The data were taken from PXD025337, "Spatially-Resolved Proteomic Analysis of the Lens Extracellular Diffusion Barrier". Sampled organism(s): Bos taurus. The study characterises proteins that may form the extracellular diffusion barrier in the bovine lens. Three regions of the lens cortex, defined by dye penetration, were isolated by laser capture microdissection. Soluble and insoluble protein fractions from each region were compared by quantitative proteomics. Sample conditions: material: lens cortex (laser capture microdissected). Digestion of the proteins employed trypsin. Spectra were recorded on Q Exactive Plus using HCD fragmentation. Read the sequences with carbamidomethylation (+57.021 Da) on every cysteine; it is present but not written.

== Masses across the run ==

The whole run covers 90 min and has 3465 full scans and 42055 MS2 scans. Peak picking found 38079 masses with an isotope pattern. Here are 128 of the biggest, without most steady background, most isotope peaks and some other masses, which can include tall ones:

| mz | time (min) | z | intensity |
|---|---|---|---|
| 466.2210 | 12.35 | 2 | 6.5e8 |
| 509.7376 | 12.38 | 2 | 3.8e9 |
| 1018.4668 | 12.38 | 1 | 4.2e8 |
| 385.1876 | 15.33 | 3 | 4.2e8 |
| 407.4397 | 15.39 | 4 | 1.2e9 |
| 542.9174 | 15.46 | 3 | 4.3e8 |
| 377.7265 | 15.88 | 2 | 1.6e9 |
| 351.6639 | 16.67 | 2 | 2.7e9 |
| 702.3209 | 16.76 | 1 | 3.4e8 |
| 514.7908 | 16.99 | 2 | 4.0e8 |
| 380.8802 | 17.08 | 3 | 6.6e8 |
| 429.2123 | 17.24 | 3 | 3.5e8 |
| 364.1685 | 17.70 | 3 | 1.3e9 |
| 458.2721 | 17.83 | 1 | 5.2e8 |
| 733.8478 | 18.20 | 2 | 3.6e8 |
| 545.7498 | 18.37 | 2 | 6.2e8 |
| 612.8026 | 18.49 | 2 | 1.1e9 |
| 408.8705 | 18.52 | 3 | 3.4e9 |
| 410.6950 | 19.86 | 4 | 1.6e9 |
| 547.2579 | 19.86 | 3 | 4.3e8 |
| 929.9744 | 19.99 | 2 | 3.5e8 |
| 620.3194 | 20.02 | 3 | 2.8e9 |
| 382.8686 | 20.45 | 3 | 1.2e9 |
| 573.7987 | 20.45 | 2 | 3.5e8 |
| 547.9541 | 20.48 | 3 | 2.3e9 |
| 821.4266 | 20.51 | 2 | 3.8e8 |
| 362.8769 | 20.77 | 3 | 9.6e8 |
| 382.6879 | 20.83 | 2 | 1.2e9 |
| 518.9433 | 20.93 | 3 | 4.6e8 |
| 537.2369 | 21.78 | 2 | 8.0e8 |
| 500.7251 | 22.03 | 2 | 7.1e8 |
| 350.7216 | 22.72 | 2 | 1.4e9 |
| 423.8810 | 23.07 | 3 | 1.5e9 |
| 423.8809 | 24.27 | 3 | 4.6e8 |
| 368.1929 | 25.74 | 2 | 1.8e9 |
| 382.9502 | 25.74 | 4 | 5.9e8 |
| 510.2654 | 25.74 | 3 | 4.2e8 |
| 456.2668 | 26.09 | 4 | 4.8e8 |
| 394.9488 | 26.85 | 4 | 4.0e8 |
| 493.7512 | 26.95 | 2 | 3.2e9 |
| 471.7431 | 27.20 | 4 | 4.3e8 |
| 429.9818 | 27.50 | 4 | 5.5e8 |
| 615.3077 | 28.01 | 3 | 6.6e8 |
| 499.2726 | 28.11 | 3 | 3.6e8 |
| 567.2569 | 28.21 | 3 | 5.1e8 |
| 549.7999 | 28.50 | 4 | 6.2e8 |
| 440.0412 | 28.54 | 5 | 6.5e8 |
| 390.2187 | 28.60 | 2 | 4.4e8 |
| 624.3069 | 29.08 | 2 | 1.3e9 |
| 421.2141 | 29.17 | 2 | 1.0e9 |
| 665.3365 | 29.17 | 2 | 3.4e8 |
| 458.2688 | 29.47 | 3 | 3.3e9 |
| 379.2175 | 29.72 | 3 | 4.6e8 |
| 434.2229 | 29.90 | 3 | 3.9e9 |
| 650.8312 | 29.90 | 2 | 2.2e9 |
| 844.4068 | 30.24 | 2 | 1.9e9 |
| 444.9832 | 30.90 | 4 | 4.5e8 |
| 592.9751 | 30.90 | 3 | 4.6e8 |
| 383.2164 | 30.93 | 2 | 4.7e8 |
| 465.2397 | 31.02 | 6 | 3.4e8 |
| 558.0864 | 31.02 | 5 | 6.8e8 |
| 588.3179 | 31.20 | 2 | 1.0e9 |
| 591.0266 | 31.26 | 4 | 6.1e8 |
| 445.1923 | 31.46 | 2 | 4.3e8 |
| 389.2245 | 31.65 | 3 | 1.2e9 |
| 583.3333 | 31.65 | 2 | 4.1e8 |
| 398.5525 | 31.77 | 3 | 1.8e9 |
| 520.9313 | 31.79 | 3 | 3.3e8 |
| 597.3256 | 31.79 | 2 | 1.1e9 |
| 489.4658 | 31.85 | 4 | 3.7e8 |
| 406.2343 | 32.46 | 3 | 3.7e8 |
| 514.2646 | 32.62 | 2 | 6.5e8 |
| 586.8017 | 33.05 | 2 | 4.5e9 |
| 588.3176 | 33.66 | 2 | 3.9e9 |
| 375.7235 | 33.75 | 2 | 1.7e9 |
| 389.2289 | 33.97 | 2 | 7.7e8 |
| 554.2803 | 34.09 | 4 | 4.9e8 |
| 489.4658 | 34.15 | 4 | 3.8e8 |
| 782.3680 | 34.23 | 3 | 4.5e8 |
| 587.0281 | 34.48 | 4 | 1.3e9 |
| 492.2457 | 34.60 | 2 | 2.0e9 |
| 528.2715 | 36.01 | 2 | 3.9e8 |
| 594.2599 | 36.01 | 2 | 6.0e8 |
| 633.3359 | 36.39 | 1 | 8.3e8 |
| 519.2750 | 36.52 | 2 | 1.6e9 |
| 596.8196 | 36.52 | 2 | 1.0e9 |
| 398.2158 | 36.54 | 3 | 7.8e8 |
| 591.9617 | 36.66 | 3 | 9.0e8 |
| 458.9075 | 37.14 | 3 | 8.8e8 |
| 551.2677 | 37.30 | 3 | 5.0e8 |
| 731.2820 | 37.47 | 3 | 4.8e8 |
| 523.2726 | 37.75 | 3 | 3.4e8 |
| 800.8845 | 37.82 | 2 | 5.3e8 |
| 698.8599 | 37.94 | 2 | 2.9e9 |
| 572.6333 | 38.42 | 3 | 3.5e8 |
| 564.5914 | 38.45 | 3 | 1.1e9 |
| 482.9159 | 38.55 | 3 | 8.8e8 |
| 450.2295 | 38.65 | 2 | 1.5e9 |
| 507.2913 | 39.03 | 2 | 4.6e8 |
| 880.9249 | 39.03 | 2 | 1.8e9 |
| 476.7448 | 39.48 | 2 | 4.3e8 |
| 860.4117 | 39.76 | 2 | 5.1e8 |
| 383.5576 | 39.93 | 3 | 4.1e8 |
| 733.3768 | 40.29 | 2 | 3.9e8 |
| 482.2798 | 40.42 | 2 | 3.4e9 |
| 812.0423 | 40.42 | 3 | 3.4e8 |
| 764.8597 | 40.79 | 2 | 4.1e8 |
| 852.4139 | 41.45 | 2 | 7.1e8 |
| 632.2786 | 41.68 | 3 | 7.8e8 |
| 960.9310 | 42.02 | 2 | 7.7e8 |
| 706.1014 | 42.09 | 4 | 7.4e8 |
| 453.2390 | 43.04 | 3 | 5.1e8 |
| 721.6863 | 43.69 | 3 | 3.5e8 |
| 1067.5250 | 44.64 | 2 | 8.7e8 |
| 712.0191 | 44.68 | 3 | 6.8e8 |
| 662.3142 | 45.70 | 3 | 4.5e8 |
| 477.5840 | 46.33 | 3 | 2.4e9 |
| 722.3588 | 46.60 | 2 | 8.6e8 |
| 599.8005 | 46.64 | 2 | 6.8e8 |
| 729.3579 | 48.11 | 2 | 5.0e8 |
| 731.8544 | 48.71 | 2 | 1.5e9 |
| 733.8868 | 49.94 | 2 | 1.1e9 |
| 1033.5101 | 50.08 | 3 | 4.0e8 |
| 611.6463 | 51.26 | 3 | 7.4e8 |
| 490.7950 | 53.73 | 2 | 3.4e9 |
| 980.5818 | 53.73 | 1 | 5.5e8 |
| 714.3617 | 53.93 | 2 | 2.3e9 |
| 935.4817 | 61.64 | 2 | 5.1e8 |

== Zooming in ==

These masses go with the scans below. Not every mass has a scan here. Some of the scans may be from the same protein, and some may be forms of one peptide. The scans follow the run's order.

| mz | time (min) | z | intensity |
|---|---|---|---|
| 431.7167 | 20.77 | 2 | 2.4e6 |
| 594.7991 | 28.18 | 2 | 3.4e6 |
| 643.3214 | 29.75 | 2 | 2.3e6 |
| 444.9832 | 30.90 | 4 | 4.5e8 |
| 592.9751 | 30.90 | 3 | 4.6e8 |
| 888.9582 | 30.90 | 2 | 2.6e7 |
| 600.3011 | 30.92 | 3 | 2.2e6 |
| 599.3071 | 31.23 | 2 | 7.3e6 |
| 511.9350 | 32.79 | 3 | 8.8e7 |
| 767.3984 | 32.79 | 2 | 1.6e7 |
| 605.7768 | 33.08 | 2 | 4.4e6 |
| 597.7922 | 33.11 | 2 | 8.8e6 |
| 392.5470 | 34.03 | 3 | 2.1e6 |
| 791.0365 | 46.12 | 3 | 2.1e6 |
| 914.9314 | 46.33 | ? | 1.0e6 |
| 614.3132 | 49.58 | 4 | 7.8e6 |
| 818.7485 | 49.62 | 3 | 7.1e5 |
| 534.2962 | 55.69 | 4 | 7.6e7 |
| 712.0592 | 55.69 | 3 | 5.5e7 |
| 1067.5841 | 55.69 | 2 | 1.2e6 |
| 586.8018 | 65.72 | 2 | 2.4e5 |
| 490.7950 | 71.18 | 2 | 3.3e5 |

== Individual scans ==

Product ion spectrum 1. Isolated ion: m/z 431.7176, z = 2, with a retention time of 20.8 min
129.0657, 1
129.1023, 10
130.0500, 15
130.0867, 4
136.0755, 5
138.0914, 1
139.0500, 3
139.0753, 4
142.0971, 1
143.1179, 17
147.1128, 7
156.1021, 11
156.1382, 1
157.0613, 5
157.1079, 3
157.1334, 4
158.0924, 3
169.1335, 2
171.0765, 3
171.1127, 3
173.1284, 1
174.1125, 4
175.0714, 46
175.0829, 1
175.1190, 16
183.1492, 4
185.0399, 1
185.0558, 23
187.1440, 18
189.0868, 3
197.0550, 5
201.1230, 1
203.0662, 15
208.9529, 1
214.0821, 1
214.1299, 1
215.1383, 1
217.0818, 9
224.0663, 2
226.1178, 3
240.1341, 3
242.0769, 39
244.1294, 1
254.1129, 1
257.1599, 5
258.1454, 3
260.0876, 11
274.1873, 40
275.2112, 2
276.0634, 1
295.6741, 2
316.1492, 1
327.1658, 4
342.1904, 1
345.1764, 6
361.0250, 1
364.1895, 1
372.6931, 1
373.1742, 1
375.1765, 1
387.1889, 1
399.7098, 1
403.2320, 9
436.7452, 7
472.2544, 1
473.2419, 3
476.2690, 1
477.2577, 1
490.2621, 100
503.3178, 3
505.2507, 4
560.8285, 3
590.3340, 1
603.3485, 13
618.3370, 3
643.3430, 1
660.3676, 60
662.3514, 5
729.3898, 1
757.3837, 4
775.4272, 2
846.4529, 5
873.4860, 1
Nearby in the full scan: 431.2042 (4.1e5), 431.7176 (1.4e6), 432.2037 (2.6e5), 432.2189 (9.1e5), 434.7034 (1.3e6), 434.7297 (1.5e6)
Matches:
  DSGISEVR (confidence 99%)
Protein: Alpha-crystallin A chain (CRYAA, P02470)
Peak identities: 143.1179 -> int(GI-CO); 157.1079 -> y1-H2O; 158.0924 -> y1-NH3; 171.1127 -> int(GI); 173.1284 -> int(IS-CO); 175.0714 -> a2; 175.1190 -> y1; 185.0558 -> b2-H2O; 189.0868 -> int(SE-CO); 201.1230 -> int(IS); 203.0662 -> b2; 217.0818 -> int(SE); 240.1341 -> int(SGI-H2O); 242.0769 -> b3-H2O; 257.1599 -> y2-NH3; 258.1454 -> int(SGI); 260.0876 -> b3; 274.1873 -> y2; 316.1492 -> int(SEV); 345.1764 -> a4; 373.1742 -> b4; 387.1889 -> int(GISE); 403.2320 -> y3; 472.2544 -> y4-H2O; 490.2621 -> y4; 603.3485 -> y5; 643.3430 -> y6-NH3; 660.3676 -> y6; 729.3898 -> y7-H2O

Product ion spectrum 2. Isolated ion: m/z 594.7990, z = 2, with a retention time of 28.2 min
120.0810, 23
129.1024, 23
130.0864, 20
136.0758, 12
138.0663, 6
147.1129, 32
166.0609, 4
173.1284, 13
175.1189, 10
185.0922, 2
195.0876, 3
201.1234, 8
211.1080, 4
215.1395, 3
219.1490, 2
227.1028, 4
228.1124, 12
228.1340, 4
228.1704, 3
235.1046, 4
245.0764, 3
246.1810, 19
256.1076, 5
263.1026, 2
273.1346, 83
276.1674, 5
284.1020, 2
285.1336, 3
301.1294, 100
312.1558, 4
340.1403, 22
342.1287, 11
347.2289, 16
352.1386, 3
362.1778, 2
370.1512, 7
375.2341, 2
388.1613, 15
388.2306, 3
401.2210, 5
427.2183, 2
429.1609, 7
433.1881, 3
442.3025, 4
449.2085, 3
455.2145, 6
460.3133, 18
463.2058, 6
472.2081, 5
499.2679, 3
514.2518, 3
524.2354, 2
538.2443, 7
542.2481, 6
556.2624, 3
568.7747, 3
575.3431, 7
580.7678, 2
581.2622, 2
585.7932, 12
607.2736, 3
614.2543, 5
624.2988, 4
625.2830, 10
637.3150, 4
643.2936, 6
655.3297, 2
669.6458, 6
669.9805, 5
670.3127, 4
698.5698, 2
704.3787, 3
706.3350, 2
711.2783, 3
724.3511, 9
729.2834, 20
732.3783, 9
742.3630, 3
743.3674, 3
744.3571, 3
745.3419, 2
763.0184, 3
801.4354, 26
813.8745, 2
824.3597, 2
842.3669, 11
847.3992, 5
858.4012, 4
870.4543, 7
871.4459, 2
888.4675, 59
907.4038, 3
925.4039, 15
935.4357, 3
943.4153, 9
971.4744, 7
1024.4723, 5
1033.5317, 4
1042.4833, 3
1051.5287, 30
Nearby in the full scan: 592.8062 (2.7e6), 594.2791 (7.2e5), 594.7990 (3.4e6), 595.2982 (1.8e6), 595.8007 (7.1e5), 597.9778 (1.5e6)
Matches: no reliable match

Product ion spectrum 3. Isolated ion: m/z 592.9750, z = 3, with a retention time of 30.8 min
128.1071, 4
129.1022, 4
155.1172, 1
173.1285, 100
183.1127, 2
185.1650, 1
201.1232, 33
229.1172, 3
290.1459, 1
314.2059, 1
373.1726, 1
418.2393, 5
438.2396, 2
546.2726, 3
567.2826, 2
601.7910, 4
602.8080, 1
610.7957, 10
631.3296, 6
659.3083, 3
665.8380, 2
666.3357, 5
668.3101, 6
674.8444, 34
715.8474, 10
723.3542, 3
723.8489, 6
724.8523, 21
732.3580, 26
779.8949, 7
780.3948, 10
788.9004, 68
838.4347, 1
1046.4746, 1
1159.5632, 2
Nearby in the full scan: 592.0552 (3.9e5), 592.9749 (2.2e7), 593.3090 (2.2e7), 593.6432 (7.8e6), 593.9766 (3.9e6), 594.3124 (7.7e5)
Matches:
  TVLDSGISEVRSDRDK (confidence 99%)
Protein: Alpha-crystallin A chain (CRYAA, P02470)
Peak identities: 129.1022 -> y1-H2O; 173.1285 -> a2; 183.1127 -> b2-H2O; 201.1232 -> b2; 229.1172 -> int(LD); 314.2059 -> b3; 373.1726 -> int(LDSG); 418.2393 -> y3; 438.2396 -> y7(2+); 546.2726 -> y9(2+); 631.3296 -> y11(2+); 665.8380 -> y12-H2O(2+); 666.3357 -> y12-NH3(2+); 674.8444 -> y12(2+); 723.3542 -> y13-H2O(2+); 723.8489 -> y13-NH3(2+); 732.3580 -> y13(2+); 779.8949 -> y14-H2O(2+); 780.3948 -> y14-NH3(2+); 788.9004 -> y14(2+); 838.4347 -> y15(2+)

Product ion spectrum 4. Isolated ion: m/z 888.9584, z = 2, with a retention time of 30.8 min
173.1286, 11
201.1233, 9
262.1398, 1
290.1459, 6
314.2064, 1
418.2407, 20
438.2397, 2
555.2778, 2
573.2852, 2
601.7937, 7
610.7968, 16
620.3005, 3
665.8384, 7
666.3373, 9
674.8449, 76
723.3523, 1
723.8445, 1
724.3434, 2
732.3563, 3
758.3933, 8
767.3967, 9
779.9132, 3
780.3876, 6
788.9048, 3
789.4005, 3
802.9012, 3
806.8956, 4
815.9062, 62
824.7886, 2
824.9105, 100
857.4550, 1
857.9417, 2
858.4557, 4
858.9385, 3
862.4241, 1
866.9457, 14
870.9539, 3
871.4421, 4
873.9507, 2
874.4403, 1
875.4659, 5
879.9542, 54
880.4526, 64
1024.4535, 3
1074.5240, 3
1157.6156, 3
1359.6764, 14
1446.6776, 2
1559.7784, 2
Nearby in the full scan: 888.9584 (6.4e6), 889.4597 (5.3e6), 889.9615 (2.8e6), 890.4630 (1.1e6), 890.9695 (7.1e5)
Same neutral mass as scan 3, at another charge and at about the same time. The peaks in common include scan 3's b2, b3, y3, y12(2+), y13(2+) and y14(2+).
Matches:
  TVLDSGISEVRSDRDK (confidence 99%)
Protein: Alpha-crystallin A chain (CRYAA, P02470)
Peak identities: 173.1286 -> a2; 201.1233 -> b2; 262.1398 -> y2; 314.2064 -> b3; 418.2407 -> y3; 555.2778 -> b6-H2O; 573.2852 -> b6; 620.3005 -> y5; 665.8384 -> y12-H2O(2+); 666.3373 -> y12-NH3(2+); 674.8449 -> y12(2+); 723.3523 -> y13-H2O(2+); 723.8445 -> y13-NH3(2+); 732.3563 -> y13(2+); 758.3933 -> b14(2+); 780.3876 -> y14-NH3(2+); 788.9048 -> y14(2+); 789.4005 -> y14(2+) iso1; 806.8956 -> b15-H2O(2+); 815.9062 -> b15(2+); 857.4550 -> y7-H2O; 875.4659 -> y7; 879.9542 -> prec-H2O(2+); 880.4526 -> prec-NH3(2+); 1074.5240 -> y9-NH3; 1157.6156 -> b11; 1359.6764 -> b13; 1446.6776 -> y13-NH3; 1559.7784 -> y14-NH3

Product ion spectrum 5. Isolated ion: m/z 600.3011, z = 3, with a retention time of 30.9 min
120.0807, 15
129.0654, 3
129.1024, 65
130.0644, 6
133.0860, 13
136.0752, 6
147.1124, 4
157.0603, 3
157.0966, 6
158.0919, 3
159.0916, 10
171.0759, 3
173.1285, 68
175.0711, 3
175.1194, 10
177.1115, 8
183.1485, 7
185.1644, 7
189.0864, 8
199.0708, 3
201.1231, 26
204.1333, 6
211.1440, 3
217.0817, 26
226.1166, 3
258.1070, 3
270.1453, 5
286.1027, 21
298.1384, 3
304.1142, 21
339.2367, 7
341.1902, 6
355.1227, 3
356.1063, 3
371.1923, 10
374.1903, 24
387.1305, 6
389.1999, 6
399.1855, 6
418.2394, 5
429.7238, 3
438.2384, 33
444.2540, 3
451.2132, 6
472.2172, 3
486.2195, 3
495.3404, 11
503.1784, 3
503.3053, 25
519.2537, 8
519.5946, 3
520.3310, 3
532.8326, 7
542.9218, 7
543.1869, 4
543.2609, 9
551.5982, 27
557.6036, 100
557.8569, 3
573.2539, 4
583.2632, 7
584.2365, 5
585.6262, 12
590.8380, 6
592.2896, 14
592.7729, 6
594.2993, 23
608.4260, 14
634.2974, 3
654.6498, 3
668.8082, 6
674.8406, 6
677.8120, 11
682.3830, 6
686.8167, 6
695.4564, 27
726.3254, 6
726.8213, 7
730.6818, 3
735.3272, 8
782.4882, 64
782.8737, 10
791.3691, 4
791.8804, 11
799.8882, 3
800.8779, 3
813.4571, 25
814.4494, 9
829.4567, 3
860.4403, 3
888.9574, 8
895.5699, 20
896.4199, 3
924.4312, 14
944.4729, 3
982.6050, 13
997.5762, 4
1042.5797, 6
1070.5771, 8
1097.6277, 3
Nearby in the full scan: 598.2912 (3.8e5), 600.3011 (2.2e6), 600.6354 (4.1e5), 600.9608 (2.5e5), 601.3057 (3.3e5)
Matches: no peptide assigned

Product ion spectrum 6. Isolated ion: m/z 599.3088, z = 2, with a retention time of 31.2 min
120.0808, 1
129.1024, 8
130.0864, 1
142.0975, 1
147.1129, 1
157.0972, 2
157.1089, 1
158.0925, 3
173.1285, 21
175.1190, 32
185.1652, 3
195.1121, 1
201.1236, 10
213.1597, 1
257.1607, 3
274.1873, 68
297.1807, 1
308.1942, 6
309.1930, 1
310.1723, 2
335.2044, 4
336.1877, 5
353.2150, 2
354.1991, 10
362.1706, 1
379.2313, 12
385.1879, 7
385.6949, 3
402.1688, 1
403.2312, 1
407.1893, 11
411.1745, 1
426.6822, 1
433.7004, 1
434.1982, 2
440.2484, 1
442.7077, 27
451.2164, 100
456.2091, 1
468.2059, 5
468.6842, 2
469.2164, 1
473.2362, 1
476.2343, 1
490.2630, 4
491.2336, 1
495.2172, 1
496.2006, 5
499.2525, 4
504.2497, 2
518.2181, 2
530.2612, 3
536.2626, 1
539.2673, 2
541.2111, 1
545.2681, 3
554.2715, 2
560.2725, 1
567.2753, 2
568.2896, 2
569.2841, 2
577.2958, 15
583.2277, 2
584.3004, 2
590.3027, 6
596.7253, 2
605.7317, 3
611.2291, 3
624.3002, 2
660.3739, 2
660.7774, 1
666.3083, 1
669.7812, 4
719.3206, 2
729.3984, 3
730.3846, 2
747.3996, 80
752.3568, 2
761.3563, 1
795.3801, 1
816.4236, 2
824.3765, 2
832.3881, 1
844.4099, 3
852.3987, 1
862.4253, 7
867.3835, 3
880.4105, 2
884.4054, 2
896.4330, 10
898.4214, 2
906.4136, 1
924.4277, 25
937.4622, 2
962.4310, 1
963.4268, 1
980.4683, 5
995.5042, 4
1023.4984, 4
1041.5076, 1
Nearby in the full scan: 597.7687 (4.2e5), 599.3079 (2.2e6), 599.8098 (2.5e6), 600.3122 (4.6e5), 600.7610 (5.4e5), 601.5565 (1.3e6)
Compared with scan 1, the neutral mass is about 335.18 Da heavier. Recurring here: scan 1's y1, y2, y3, y4 and y6.
Matches:
  TVLDSGISEVR with a sodium ion in place of a proton (+21.982 Da); the site is not settled (confidence 90%)
Protein: Alpha-crystallin A chain (CRYAA, P02470)
Peak identities: 157.1089 -> y1-H2O; 158.0925 -> y1-NH3; 173.1285 -> a2; 175.1190 -> y1; 185.1652 -> int(VL-CO); 201.1236 -> b2; 213.1597 -> int(VL); 257.1607 -> y2-NH3; 274.1873 -> y2; 403.2312 -> y3; 433.7004 -> y8-H2O(2+); 434.1982 -> y8-NH3(2+); 442.7077 -> y8(2+); 451.2164 -> b4; 473.2362 -> y4-NH3; 490.2630 -> y4; 499.2525 -> y9(2+); 590.3027 -> prec-H2O(2+); 660.3739 -> y6; 747.3996 -> y7; 795.3801 -> b8; 867.3835 -> y8-NH3; 884.4054 -> y8; 896.4330 -> a9; 906.4136 -> b9-H2O; 924.4277 -> b9; 980.4683 -> y9-NH3; 995.5042 -> a10; 1023.4984 -> b10

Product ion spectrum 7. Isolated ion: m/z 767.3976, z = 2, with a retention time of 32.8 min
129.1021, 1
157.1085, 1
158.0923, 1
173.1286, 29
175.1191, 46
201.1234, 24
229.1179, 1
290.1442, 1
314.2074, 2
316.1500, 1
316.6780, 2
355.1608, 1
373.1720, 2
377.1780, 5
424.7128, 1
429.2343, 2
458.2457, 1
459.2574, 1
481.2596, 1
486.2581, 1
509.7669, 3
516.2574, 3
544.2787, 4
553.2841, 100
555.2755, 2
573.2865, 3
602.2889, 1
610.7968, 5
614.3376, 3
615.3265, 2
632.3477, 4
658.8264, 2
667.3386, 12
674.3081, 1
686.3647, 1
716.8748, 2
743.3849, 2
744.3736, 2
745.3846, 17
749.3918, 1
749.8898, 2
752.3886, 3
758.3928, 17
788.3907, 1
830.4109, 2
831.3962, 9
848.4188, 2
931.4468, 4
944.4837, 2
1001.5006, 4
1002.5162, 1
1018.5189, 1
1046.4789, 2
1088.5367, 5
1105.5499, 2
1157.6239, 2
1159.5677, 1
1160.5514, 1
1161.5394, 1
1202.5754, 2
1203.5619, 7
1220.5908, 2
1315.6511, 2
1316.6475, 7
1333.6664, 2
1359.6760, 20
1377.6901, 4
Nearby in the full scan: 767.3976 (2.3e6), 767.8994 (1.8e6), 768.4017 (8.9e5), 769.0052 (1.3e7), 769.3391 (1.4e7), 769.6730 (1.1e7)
Compared with scan 4, the neutral mass is about 243.12 Da lighter. The peaks in common include that scan's b2, b3, b6, b11 and b13. Moved by the same mass, divided by the ion's charge: that scan's y3 to 175.1191 (y1 here), y5 to 377.1780 (y3 here), y7 to 632.3477 (y5 here), y12(2+) to 553.2841 (y10(2+) here), y13(2+) to 610.7968 (y11(2+) here).
Matches:
  TVLDSGISEVRSDR (confidence 99%)
Protein: Alpha-crystallin A chain (CRYAA, P02470)
Peak identities: 157.1085 -> y1-H2O; 158.0923 -> y1-NH3; 173.1286 -> a2; 175.1191 -> y1; 201.1234 -> b2; 229.1179 -> int(LD); 290.1442 -> y2; 314.2074 -> b3; 316.1500 -> int(LDS); 373.1720 -> int(LDSG); 377.1780 -> y3; 424.7128 -> y7(2+); 429.2343 -> b4; 481.2596 -> y8(2+); 509.7669 -> y9(2+); 516.2574 -> b5; 544.2787 -> y10-H2O(2+); 553.2841 -> y10(2+); 555.2755 -> b6-H2O; 573.2865 -> b6; 602.2889 -> y11-NH3(2+); 610.7968 -> y11(2+); 614.3376 -> y5-H2O; 615.3265 -> y5-NH3; 632.3477 -> y5; 658.8264 -> y12-NH3(2+); 667.3386 -> y12(2+); 686.3647 -> b7; 716.8748 -> y13(2+); 743.3849 -> y6-H2O; 744.3736 -> y6-NH3; 758.3928 -> prec-H2O(2+); 830.4109 -> y7-H2O; 831.3962 -> y7-NH3; 848.4188 -> y7; 944.4837 -> y8-NH3; 1001.5006 -> b10; 1018.5189 -> y9; 1088.5367 -> y10-NH3; 1105.5499 -> y10; 1157.6239 -> b11; 1202.5754 -> y11-H2O; 1203.5619 -> y11-NH3; 1220.5908 -> y11; 1315.6511 -> y12-H2O; 1316.6475 -> y12-NH3; 1333.6664 -> y12; 1359.6760 -> b13

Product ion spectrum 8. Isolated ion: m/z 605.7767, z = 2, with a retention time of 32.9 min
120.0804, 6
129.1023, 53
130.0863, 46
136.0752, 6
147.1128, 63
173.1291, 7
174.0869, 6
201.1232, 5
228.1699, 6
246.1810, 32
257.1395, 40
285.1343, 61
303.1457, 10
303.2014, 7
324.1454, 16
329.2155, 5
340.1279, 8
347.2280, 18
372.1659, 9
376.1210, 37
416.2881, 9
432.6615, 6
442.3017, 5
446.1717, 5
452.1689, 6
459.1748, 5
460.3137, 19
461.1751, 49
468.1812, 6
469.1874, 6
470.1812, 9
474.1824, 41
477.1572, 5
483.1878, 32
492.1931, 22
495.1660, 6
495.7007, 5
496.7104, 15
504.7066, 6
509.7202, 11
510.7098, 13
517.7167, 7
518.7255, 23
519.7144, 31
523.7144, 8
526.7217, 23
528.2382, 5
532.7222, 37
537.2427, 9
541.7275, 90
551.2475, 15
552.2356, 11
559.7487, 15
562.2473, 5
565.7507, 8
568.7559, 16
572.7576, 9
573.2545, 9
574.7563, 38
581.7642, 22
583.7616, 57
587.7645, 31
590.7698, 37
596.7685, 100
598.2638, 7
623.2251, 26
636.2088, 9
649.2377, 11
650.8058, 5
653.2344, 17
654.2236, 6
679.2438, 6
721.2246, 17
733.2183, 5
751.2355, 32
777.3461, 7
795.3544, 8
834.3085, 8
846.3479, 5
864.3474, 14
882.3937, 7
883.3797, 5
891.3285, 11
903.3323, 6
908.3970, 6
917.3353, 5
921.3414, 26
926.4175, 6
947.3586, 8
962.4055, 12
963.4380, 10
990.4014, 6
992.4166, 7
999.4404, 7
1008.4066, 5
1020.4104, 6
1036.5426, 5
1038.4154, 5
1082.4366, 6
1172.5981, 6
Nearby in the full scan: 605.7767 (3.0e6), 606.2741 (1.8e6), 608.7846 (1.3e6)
Matches:
  HFSPEDLTVK with a calcium ion in place of two protons (+37.947 Da); the site is not settled (confidence 90%)
Protein: Alpha-crystallin A chain (CRYAA, P02470)
Peak identities: 120.0804 -> immonium F; 129.1023 -> y1-H2O; 130.0863 -> y1-NH3; 147.1128 -> y1; 228.1699 -> y2-H2O; 246.1810 -> y2; 257.1395 -> a2; 285.1343 -> b2; 329.2155 -> y3-H2O; 347.2280 -> y3; 372.1659 -> b3; 376.1210 -> b6(2+); 432.6615 -> b7(2+); 442.3017 -> y4-H2O; 460.3137 -> y4; 474.1824 -> b8-H2O(2+); 483.1878 -> b8(2+); 523.7144 -> b9-H2O(2+); 528.2382 -> y9-H2O(2+); 532.7222 -> b9(2+); 537.2427 -> y9(2+); 596.7685 -> prec-H2O(2+); 636.2088 -> b5; 733.2183 -> b6-H2O; 751.2355 -> b6; 908.3970 -> y8-H2O; 926.4175 -> y8; 947.3586 -> b8-H2O

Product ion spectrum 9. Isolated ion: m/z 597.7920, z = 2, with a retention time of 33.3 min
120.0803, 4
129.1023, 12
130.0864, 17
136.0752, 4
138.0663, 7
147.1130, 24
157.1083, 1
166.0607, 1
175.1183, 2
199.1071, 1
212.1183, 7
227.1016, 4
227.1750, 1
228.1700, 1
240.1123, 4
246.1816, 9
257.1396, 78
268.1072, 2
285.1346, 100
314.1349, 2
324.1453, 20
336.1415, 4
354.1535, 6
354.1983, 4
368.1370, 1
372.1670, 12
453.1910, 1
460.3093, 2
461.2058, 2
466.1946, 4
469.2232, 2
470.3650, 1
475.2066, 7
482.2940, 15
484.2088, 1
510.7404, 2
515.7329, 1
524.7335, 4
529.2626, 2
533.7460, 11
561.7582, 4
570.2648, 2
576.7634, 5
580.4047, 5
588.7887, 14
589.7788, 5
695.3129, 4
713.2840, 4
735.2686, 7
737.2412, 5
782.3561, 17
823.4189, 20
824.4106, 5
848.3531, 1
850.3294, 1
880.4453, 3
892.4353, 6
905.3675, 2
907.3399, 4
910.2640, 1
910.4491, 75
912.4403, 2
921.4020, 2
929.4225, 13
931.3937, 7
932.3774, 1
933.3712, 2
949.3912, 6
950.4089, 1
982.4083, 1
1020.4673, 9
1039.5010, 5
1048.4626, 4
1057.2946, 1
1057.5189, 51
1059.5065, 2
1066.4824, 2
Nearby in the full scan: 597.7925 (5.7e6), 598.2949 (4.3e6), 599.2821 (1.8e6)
Compared with scan 8, this peptide measures about 15.97 Da lighter. Shared peaks include scan 8's b2, b3, y1, y2 and y4. Moved by the same mass, divided by the ion's charge: that scan's b6 to 735.2686, b6(2+) to 368.1370, b8(2+) to 475.2066, b9(2+) to 524.7335, y8 to 910.4491.
Matches:
  HFSPEDLTVK plus a sodium ion in place of a proton (+21.982 Da), site not determined (confidence 90%)
Protein: Alpha-crystallin A chain (CRYAA, P02470)
Peak identities: 120.0803 -> immonium F; 129.1023 -> y1-H2O; 130.0864 -> y1-NH3; 147.1130 -> y1; 228.1700 -> y2-H2O; 246.1816 -> y2; 257.1396 -> a2; 285.1346 -> b2; 354.1535 -> b3-H2O; 368.1370 -> b6(2+); 372.1670 -> b3; 460.3093 -> y4; 466.1946 -> b8-H2O(2+); 469.2232 -> b4; 475.2066 -> b8(2+); 515.7329 -> b9-H2O(2+); 524.7335 -> b9(2+); 529.2626 -> y9(2+); 588.7887 -> prec-H2O(2+); 735.2686 -> b6; 823.4189 -> y7; 848.3531 -> b7; 892.4353 -> y8-H2O; 910.4491 -> y8; 921.4020 -> a8; 931.3937 -> b8-H2O; 949.3912 -> b8; 1039.5010 -> y9-H2O; 1048.4626 -> b9; 1057.5189 -> y9

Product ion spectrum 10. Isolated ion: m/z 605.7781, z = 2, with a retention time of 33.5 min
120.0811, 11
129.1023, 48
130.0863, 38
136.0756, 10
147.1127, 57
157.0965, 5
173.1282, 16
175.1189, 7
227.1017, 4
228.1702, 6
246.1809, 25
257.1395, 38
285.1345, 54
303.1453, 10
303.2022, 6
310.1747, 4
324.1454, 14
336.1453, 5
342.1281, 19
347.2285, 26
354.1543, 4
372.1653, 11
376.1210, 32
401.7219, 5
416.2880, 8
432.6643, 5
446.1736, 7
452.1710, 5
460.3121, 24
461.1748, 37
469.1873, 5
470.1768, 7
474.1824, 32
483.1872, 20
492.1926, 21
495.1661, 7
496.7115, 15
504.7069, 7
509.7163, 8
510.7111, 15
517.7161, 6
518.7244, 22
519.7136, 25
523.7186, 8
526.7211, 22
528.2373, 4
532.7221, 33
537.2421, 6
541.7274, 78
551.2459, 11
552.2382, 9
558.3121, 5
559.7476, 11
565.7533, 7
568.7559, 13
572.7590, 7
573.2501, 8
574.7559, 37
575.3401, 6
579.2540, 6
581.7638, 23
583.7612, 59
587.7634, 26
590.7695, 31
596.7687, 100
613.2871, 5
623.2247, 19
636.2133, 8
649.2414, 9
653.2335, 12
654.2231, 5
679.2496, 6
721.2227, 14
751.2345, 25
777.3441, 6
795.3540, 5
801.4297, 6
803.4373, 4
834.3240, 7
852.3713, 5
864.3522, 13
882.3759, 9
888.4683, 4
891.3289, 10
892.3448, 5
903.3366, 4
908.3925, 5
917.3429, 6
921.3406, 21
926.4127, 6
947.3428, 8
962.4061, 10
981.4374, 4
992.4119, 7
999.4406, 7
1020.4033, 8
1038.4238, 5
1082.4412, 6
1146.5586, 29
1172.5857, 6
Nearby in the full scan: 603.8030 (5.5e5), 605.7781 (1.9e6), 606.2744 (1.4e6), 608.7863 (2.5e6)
Same precursor as scan 8. A modification may sit on another residue here, which would move the fragments between the two sites. The peaks in common include that scan's b8(2+), b9(2+), y1, y2, y3, y4, y8 and y9(2+).
Matches:
  HFSPEDLTVK with a potassium ion in place of a proton (+37.956 Da); the site is not settled (confidence 90%)
Protein: Alpha-crystallin A chain (CRYAA, P02470)
Peak identities: 120.0811 -> immonium F; 129.1023 -> y1-H2O; 130.0863 -> y1-NH3; 147.1127 -> y1; 228.1702 -> y2-H2O; 246.1809 -> y2; 257.1395 -> a2; 285.1345 -> b2; 347.2285 -> y3; 354.1543 -> b3-H2O; 372.1653 -> b3; 376.1210 -> b6(2+); 432.6643 -> b7(2+); 460.3121 -> y4; 474.1824 -> b8-H2O(2+); 483.1872 -> b8(2+); 523.7186 -> b9-H2O(2+); 528.2373 -> y9-H2O(2+); 532.7221 -> b9(2+); 537.2421 -> y9(2+); 558.3121 -> y5-NH3; 575.3401 -> y5; 596.7687 -> prec-H2O(2+); 636.2133 -> b5; 751.2345 -> b6; 908.3925 -> y8-H2O; 926.4127 -> y8; 947.3428 -> b8-H2O

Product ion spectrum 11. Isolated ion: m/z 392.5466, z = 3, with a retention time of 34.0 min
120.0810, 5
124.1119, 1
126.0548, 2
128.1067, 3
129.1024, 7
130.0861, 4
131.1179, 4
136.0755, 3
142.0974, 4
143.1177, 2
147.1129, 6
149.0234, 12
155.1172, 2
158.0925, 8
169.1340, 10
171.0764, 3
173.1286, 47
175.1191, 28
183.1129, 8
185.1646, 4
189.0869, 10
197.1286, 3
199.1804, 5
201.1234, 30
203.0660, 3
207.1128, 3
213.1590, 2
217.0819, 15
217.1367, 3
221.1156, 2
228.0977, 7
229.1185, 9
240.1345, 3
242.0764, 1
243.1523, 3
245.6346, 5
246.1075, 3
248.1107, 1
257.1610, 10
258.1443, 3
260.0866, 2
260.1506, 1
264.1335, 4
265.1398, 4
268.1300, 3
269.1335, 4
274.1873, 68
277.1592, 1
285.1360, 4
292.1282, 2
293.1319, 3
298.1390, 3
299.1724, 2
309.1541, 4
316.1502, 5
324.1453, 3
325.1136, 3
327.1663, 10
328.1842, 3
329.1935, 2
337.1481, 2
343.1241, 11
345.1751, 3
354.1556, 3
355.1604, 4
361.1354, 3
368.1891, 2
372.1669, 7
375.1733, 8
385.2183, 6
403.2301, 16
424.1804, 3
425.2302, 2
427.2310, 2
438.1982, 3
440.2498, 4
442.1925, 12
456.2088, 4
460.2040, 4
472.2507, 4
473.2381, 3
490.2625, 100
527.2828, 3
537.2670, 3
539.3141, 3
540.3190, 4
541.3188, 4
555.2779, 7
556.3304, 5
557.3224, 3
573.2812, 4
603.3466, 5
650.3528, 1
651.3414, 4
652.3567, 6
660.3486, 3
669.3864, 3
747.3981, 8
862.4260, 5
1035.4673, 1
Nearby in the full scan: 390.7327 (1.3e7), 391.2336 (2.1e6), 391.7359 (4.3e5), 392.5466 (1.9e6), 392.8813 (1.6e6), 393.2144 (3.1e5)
Compared with scan 6, the neutral mass is about 21.99 Da lighter. Recurring here: scan 6's b2, y1, y2, y3, y4 and y7. Shifted by that mass: scan 6's y8 to 862.4260.
Matches:
  TVLDSGISEVR (confidence 99%)
Protein: Alpha-crystallin A chain (CRYAA, P02470)
Peak identities: 158.0925 -> y1-NH3; 173.1286 -> a2; 175.1191 -> y1; 183.1129 -> b2-H2O; 185.1646 -> int(VL-CO); 189.0869 -> int(SE-CO); 201.1234 -> b2; 203.0660 -> int(DS); 213.1590 -> int(VL); 217.0819 -> int(SE); 229.1185 -> int(LD); 240.1345 -> int(SGI-H2O); 242.0764 -> int(DSG-H2O); 245.6346 -> y4(2+); 257.1610 -> y2-NH3; 258.1443 -> int(SGI); 260.0866 -> int(DSG); 274.1873 -> y2; 298.1390 -> int(LDS-H2O); 316.1502 -> int(LDS); 328.1842 -> int(VLD); 345.1751 -> int(SGIS); 385.2183 -> y3-H2O; 403.2301 -> y3; 472.2507 -> y4-H2O; 473.2381 -> y4-NH3; 490.2625 -> y4; 555.2779 -> b6-H2O; 603.3466 -> y5; 747.3981 -> y7; 862.4260 -> y8

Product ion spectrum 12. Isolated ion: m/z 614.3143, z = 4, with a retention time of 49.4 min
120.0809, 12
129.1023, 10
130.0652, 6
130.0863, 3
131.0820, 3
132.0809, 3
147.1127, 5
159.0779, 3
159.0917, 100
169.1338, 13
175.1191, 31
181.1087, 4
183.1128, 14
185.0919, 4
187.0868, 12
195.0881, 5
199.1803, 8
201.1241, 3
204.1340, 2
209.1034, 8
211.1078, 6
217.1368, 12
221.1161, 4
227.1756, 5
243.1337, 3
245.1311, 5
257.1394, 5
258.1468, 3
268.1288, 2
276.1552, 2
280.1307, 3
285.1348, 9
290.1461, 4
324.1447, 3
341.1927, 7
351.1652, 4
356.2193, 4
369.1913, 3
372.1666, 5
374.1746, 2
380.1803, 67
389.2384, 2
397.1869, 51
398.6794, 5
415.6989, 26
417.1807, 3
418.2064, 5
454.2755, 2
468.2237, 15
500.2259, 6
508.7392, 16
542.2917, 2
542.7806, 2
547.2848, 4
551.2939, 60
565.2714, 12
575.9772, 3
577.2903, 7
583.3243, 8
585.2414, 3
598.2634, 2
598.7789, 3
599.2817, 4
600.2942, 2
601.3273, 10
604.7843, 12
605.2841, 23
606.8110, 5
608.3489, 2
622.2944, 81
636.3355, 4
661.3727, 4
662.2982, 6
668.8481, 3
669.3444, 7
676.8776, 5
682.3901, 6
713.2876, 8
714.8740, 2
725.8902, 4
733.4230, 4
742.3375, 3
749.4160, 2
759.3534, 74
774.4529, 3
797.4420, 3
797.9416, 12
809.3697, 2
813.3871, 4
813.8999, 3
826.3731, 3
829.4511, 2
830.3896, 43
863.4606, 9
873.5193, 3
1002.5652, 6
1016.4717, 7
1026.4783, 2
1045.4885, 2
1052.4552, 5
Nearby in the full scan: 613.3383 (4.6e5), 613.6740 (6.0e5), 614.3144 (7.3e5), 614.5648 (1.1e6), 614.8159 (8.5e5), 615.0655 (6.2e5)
Relative to scan 10, the neutral mass is about 1243.69 Da heavier. Shared peaks include scan 10's b2, b3 and y1.
Matches:
  HFSPEDLTVKVQEDFVEIHGK (confidence 90%)
Protein: Alpha-crystallin A chain (CRYAA, P02470)
Peak identities: 120.0809 -> immonium F; 129.1023 -> y1-H2O; 130.0863 -> y1-NH3; 147.1127 -> y1; 204.1340 -> y2; 257.1394 -> a2; 285.1348 -> b2; 341.1927 -> y3; 372.1666 -> b3; 454.2755 -> y4; 583.3243 -> y5; 598.2634 -> b5; 682.3901 -> y6; 713.2876 -> b6; 714.8740 -> y12(2+); 813.3871 -> b14(2+); 826.3731 -> b7; 829.4511 -> y7; 1026.4783 -> b9

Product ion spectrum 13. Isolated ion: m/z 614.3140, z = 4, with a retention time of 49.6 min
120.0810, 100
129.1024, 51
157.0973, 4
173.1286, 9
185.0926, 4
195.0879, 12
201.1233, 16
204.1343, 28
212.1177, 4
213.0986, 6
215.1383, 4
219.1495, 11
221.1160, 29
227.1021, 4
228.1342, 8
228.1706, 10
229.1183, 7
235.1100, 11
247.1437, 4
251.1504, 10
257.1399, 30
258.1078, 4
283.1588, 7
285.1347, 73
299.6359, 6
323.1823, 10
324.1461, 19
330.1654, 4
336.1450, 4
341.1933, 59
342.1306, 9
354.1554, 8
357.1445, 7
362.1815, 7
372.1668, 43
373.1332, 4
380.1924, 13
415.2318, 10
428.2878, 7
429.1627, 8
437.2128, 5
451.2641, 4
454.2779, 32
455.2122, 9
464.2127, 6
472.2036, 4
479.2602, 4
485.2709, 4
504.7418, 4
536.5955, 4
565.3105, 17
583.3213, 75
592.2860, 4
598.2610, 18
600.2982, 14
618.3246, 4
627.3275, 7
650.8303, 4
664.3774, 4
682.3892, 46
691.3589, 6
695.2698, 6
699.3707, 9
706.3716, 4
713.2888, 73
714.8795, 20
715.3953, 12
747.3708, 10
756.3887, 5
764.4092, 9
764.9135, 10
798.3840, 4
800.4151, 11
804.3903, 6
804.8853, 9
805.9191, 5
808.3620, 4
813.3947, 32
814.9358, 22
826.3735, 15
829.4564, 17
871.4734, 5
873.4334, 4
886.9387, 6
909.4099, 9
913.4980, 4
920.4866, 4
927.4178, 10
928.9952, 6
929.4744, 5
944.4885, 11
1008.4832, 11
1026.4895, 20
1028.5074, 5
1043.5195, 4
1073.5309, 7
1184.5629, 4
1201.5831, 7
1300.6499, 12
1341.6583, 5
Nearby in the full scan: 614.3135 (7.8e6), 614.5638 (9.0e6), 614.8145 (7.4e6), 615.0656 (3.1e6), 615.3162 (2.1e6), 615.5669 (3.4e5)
Same precursor as scan 12 and at about the same time. The peaks in common include that scan's b14(2+), y2, y3, y4, y5, y6, y7 and y12(2+).
Matches:
  HFSPEDLTVKVQEDFVEIHGK (confidence 99%)
Protein: Alpha-crystallin A chain (CRYAA, P02470)
Peak identities: 120.0810 -> immonium F; 129.1024 -> y1-H2O; 157.0973 -> int(SP-CO); 173.1286 -> int(TV-CO); 185.0926 -> int(SP); 195.0879 -> int(HG); 201.1233 -> int(TV); 204.1343 -> y2; 215.1383 -> int(LT); 219.1495 -> int(FV-CO); 227.1021 -> int(PE); 228.1342 -> y6(3+); 228.1706 -> int(VK); 229.1183 -> int(DL); 235.1100 -> b4(2+); 247.1437 -> int(FV); 251.1504 -> int(IH); 257.1399 -> a2; 258.1078 -> int(QE); 283.1588 -> y5-H2O(2+); 285.1347 -> b2; 299.6359 -> b5(2+); 323.1823 -> y3-H2O; 330.1654 -> int(DLT); 341.1933 -> y3; 342.1306 -> int(PED); 354.1554 -> b3-H2O; 357.1445 -> b6(2+); 362.1815 -> int(EIH-H2O); 372.1668 -> b3; 373.1332 -> int(QED); 380.1924 -> int(EIH); 415.2318 -> y7(2+); 428.2878 -> int(TVKV); 429.1627 -> int(SPED); 437.2128 -> int(EIHG); 454.2779 -> y4; 455.2122 -> b8-H2O(2+); 464.2127 -> b8(2+); 472.2036 -> int(VQED); 479.2602 -> int(VEIH); 485.2709 -> int(KVQE); 504.7418 -> b9-H2O(2+); 565.3105 -> y5-H2O; 583.3213 -> y5; 592.2860 -> y10-H2O(2+); 598.2610 -> b5; 618.3246 -> b11-H2O(2+); 627.3275 -> b11(2+); 650.8303 -> y11(2+); 664.3774 -> y6-H2O; 682.3892 -> y6; 691.3589 -> b12(2+); 706.3716 -> y12-NH3(2+); 713.2888 -> b6; 714.8795 -> y12(2+); 747.3708 -> b13-NH3(2+); 764.4092 -> y13(2+); 764.9135 -> y13(2+) iso1; 804.3903 -> b14-H2O(2+); 804.8853 -> b14-NH3(2+); 808.3620 -> b7-H2O; 813.3947 -> b14(2+); 814.9358 -> y14(2+); 826.3735 -> b7; 829.4564 -> y7; 871.4734 -> y15(2+); 909.4099 -> b8-H2O; 920.4866 -> y16-NH3(2+); 927.4178 -> b8; 928.9952 -> y16(2+); 944.4885 -> y8; 1008.4832 -> b9-H2O; 1026.4895 -> b9; 1073.5309 -> y9; 1184.5629 -> y10-NH3; 1201.5831 -> y10; 1300.6499 -> y11

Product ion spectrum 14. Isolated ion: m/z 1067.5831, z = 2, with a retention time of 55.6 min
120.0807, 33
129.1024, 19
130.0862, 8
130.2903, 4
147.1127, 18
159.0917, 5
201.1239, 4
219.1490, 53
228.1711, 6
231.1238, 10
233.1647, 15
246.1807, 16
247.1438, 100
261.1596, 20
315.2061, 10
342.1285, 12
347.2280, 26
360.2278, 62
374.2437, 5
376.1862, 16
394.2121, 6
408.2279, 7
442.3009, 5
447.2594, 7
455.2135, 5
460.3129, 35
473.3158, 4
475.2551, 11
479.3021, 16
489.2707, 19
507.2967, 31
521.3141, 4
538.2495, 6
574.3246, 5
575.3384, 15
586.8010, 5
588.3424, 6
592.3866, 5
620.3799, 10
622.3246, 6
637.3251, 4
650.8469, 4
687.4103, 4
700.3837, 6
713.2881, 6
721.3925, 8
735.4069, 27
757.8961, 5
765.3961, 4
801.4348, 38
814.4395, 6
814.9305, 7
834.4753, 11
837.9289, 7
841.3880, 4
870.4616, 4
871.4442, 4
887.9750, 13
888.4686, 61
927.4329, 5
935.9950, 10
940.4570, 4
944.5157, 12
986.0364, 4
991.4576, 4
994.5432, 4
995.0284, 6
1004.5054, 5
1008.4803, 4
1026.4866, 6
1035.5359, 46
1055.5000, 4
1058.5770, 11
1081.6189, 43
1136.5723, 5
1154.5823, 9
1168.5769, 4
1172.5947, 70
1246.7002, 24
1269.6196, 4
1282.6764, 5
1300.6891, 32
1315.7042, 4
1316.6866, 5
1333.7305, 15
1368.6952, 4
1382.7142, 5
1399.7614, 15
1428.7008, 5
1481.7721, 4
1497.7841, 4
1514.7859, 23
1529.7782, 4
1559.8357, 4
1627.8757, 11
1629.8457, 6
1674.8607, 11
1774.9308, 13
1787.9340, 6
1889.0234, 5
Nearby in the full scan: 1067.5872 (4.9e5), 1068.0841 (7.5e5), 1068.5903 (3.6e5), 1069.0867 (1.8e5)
Compared with scan 10, the neutral mass is about 923.61 Da heavier. Recurring here: scan 10's y1, y2, y3, y4 and y5. Shifted by that mass, divided by the ion's charge: scan 10's b5 to 1559.8357 (b13 here), b6 to 1674.8607 (b14 here), b6(2+) to 837.9289 (b14(2+) here).
Matches:
  FVIFLDVKHFSPEDLTVK (confidence 99%)
Protein: Alpha-crystallin A chain (CRYAA, P02470)
Peak identities: 120.0807 -> immonium F; 129.1024 -> y1-H2O; 130.0862 -> y1-NH3; 147.1127 -> y1; 201.1239 -> int(TV); 219.1490 -> a2; 228.1711 -> y2-H2O; 233.1647 -> int(IF-CO); 246.1807 -> y2; 247.1438 -> b2; 261.1596 -> int(IF); 342.1285 -> int(PED); 347.2280 -> y3; 360.2278 -> b3; 374.2437 -> int(IFL); 376.1862 -> int(FLD); 442.3009 -> y4-H2O; 455.2135 -> int(PEDL); 460.3129 -> y4; 473.3158 -> int(VIFL); 475.2551 -> int(FLDV); 479.3021 -> a4; 489.2707 -> int(IFLD); 507.2967 -> b4; 575.3384 -> y5; 586.8010 -> y10(2+); 592.3866 -> a5; 620.3799 -> b5; 650.8469 -> y11(2+); 700.3837 -> y12(2+); 735.4069 -> b6; 757.8961 -> y13(2+); 801.4348 -> y7; 814.4395 -> y14(2+); 834.4753 -> b7; 837.9289 -> b14(2+); 870.4616 -> y8-H2O; 871.4442 -> y8-NH3; 887.9750 -> y15(2+); 888.4686 -> y8; 935.9950 -> b16-H2O(2+); 944.5157 -> y16(2+); 1035.5359 -> y9; 1058.5770 -> prec-H2O(2+); 1081.6189 -> b9-H2O; 1154.5823 -> y10-H2O; 1172.5947 -> y10; 1246.7002 -> b10; 1282.6764 -> y11-H2O; 1300.6891 -> y11; 1333.7305 -> b11; 1399.7614 -> y12; 1514.7859 -> y13; 1559.8357 -> b13; 1627.8757 -> y14; 1674.8607 -> b14; 1774.9308 -> y15; 1787.9340 -> b15

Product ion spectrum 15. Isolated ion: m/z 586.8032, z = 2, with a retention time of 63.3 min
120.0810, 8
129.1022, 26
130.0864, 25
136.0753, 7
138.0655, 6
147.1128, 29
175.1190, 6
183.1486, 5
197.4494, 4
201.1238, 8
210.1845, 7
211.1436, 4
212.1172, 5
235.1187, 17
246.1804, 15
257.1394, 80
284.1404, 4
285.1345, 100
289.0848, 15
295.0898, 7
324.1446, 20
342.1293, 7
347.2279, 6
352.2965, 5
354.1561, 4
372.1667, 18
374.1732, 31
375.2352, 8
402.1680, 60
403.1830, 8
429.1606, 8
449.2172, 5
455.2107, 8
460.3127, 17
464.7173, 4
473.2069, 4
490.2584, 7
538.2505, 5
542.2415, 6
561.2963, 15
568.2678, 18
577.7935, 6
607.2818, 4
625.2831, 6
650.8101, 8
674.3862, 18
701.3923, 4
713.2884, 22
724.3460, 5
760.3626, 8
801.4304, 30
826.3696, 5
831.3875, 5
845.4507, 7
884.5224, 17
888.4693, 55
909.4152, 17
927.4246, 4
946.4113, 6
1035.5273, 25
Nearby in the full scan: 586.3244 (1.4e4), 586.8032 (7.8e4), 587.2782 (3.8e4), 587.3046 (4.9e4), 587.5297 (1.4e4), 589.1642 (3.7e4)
Against scan 9, this peptide measures about 21.98 Da lighter. The peaks in common include scan 9's b2, b3, y1, y2 and y4. Moved by the same mass: that scan's b6 to 713.2884, b7 to 826.3696, b8 to 927.4246, y7 to 801.4304, y8 to 888.4693.
Matches:
  HFSPEDLTVK (confidence 99%)
Protein: Alpha-crystallin A chain (CRYAA, P02470)
Peak identities: 120.0810 -> immonium F; 129.1022 -> y1-H2O; 130.0864 -> y1-NH3; 147.1128 -> y1; 201.1238 -> int(TV); 246.1804 -> y2; 257.1394 -> a2; 285.1345 -> b2; 342.1293 -> int(PED); 347.2279 -> y3; 354.1561 -> b3-H2O; 372.1667 -> b3; 429.1606 -> int(SPED); 455.2107 -> b8-H2O(2+); 460.3127 -> y4; 577.7935 -> prec-H2O(2+); 713.2884 -> b6; 801.4304 -> y7; 826.3696 -> b7; 888.4693 -> y8; 909.4152 -> b8-H2O; 927.4246 -> b8; 1035.5273 -> y9

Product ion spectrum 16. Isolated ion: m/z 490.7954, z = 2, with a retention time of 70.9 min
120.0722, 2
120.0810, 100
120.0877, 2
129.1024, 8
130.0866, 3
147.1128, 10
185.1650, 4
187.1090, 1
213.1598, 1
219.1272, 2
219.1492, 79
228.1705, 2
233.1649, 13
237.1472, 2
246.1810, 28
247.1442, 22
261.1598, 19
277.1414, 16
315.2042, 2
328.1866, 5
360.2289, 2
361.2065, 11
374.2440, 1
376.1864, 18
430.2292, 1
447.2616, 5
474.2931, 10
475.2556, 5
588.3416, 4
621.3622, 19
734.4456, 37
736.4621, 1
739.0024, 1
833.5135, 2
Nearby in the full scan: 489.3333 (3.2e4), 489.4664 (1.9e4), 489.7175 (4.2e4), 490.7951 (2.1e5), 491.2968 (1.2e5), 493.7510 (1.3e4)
Relative to scan 14, the neutral mass is about 1153.58 Da lighter. Recurring here: scan 14's b2, b3, y1 and y2. Shifted by that mass: that scan's y13 to 361.2065 (y3 here), y14 to 474.2931 (y4 here), y15 to 621.3622 (y5 here).
Matches:
  FVIFLDVK (confidence 99%)
Protein: Alpha-crystallin A chain (CRYAA, P02470)
Peak identities: 120.0810 -> immonium F; 129.1024 -> y1-H2O; 130.0866 -> y1-NH3; 147.1128 -> y1; 185.1650 -> int(VI-CO); 213.1598 -> int(VI); 219.1492 -> a2; 228.1705 -> y2-H2O; 233.1649 -> int(IF-CO); 246.1810 -> y2; 247.1442 -> b2; 261.1598 -> int(IF); 328.1866 -> int(LDV); 360.2289 -> b3; 361.2065 -> y3; 374.2440 -> int(IFL); 376.1864 -> int(FLD); 474.2931 -> y4; 475.2556 -> int(FLDV); 621.3622 -> y5; 734.4456 -> y6; 833.5135 -> y7

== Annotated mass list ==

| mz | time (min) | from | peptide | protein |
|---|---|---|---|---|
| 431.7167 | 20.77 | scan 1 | DSGISEVR | CRYAA |
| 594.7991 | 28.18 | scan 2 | unassigned | - |
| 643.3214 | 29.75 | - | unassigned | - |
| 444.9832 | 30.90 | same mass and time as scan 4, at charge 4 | TVLDSGISEVRSDRDK | CRYAA |
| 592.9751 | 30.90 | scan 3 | TVLDSGISEVRSDRDK | CRYAA |
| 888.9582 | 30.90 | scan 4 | TVLDSGISEVRSDRDK | CRYAA |
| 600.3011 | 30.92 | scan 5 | unassigned | - |
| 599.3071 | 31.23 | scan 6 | TVLDSGISEVR plus a sodium ion in place of a proton (+21.982 Da), site not determined | CRYAA |
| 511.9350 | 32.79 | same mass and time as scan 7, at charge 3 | TVLDSGISEVRSDR | CRYAA |
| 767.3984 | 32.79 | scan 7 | TVLDSGISEVRSDR | CRYAA |
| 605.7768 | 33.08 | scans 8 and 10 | HFSPEDLTVK + a potassium ion in place of a proton (+37.956 Da) (site open) | CRYAA |
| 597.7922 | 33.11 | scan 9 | HFSPEDLTVK with a sodium ion in place of a proton (+21.982 Da); the site is not settled | CRYAA |
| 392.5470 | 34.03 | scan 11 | TVLDSGISEVR | CRYAA |
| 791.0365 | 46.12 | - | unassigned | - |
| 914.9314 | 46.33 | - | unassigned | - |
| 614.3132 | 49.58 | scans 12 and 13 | HFSPEDLTVKVQEDFVEIHGK | CRYAA |
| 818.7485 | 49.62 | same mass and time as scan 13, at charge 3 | HFSPEDLTVKVQEDFVEIHGK | CRYAA |
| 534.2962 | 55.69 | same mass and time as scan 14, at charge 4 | FVIFLDVKHFSPEDLTVK | CRYAA |
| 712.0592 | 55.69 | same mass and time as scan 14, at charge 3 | FVIFLDVKHFSPEDLTVK | CRYAA |
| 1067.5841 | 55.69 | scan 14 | FVIFLDVKHFSPEDLTVK | CRYAA |
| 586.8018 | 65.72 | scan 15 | HFSPEDLTVK | CRYAA |
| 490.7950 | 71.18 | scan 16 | FVIFLDVK | CRYAA |

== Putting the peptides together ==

- Scans 1, 3, 4, 6, 7, 8, 9, 10, 11, 12, 13, 14, 15 and 16: 8 peptides of Alpha-crystallin A chain (CRYAA, P02470). These scans cover residues 55-99 of its 173 residues.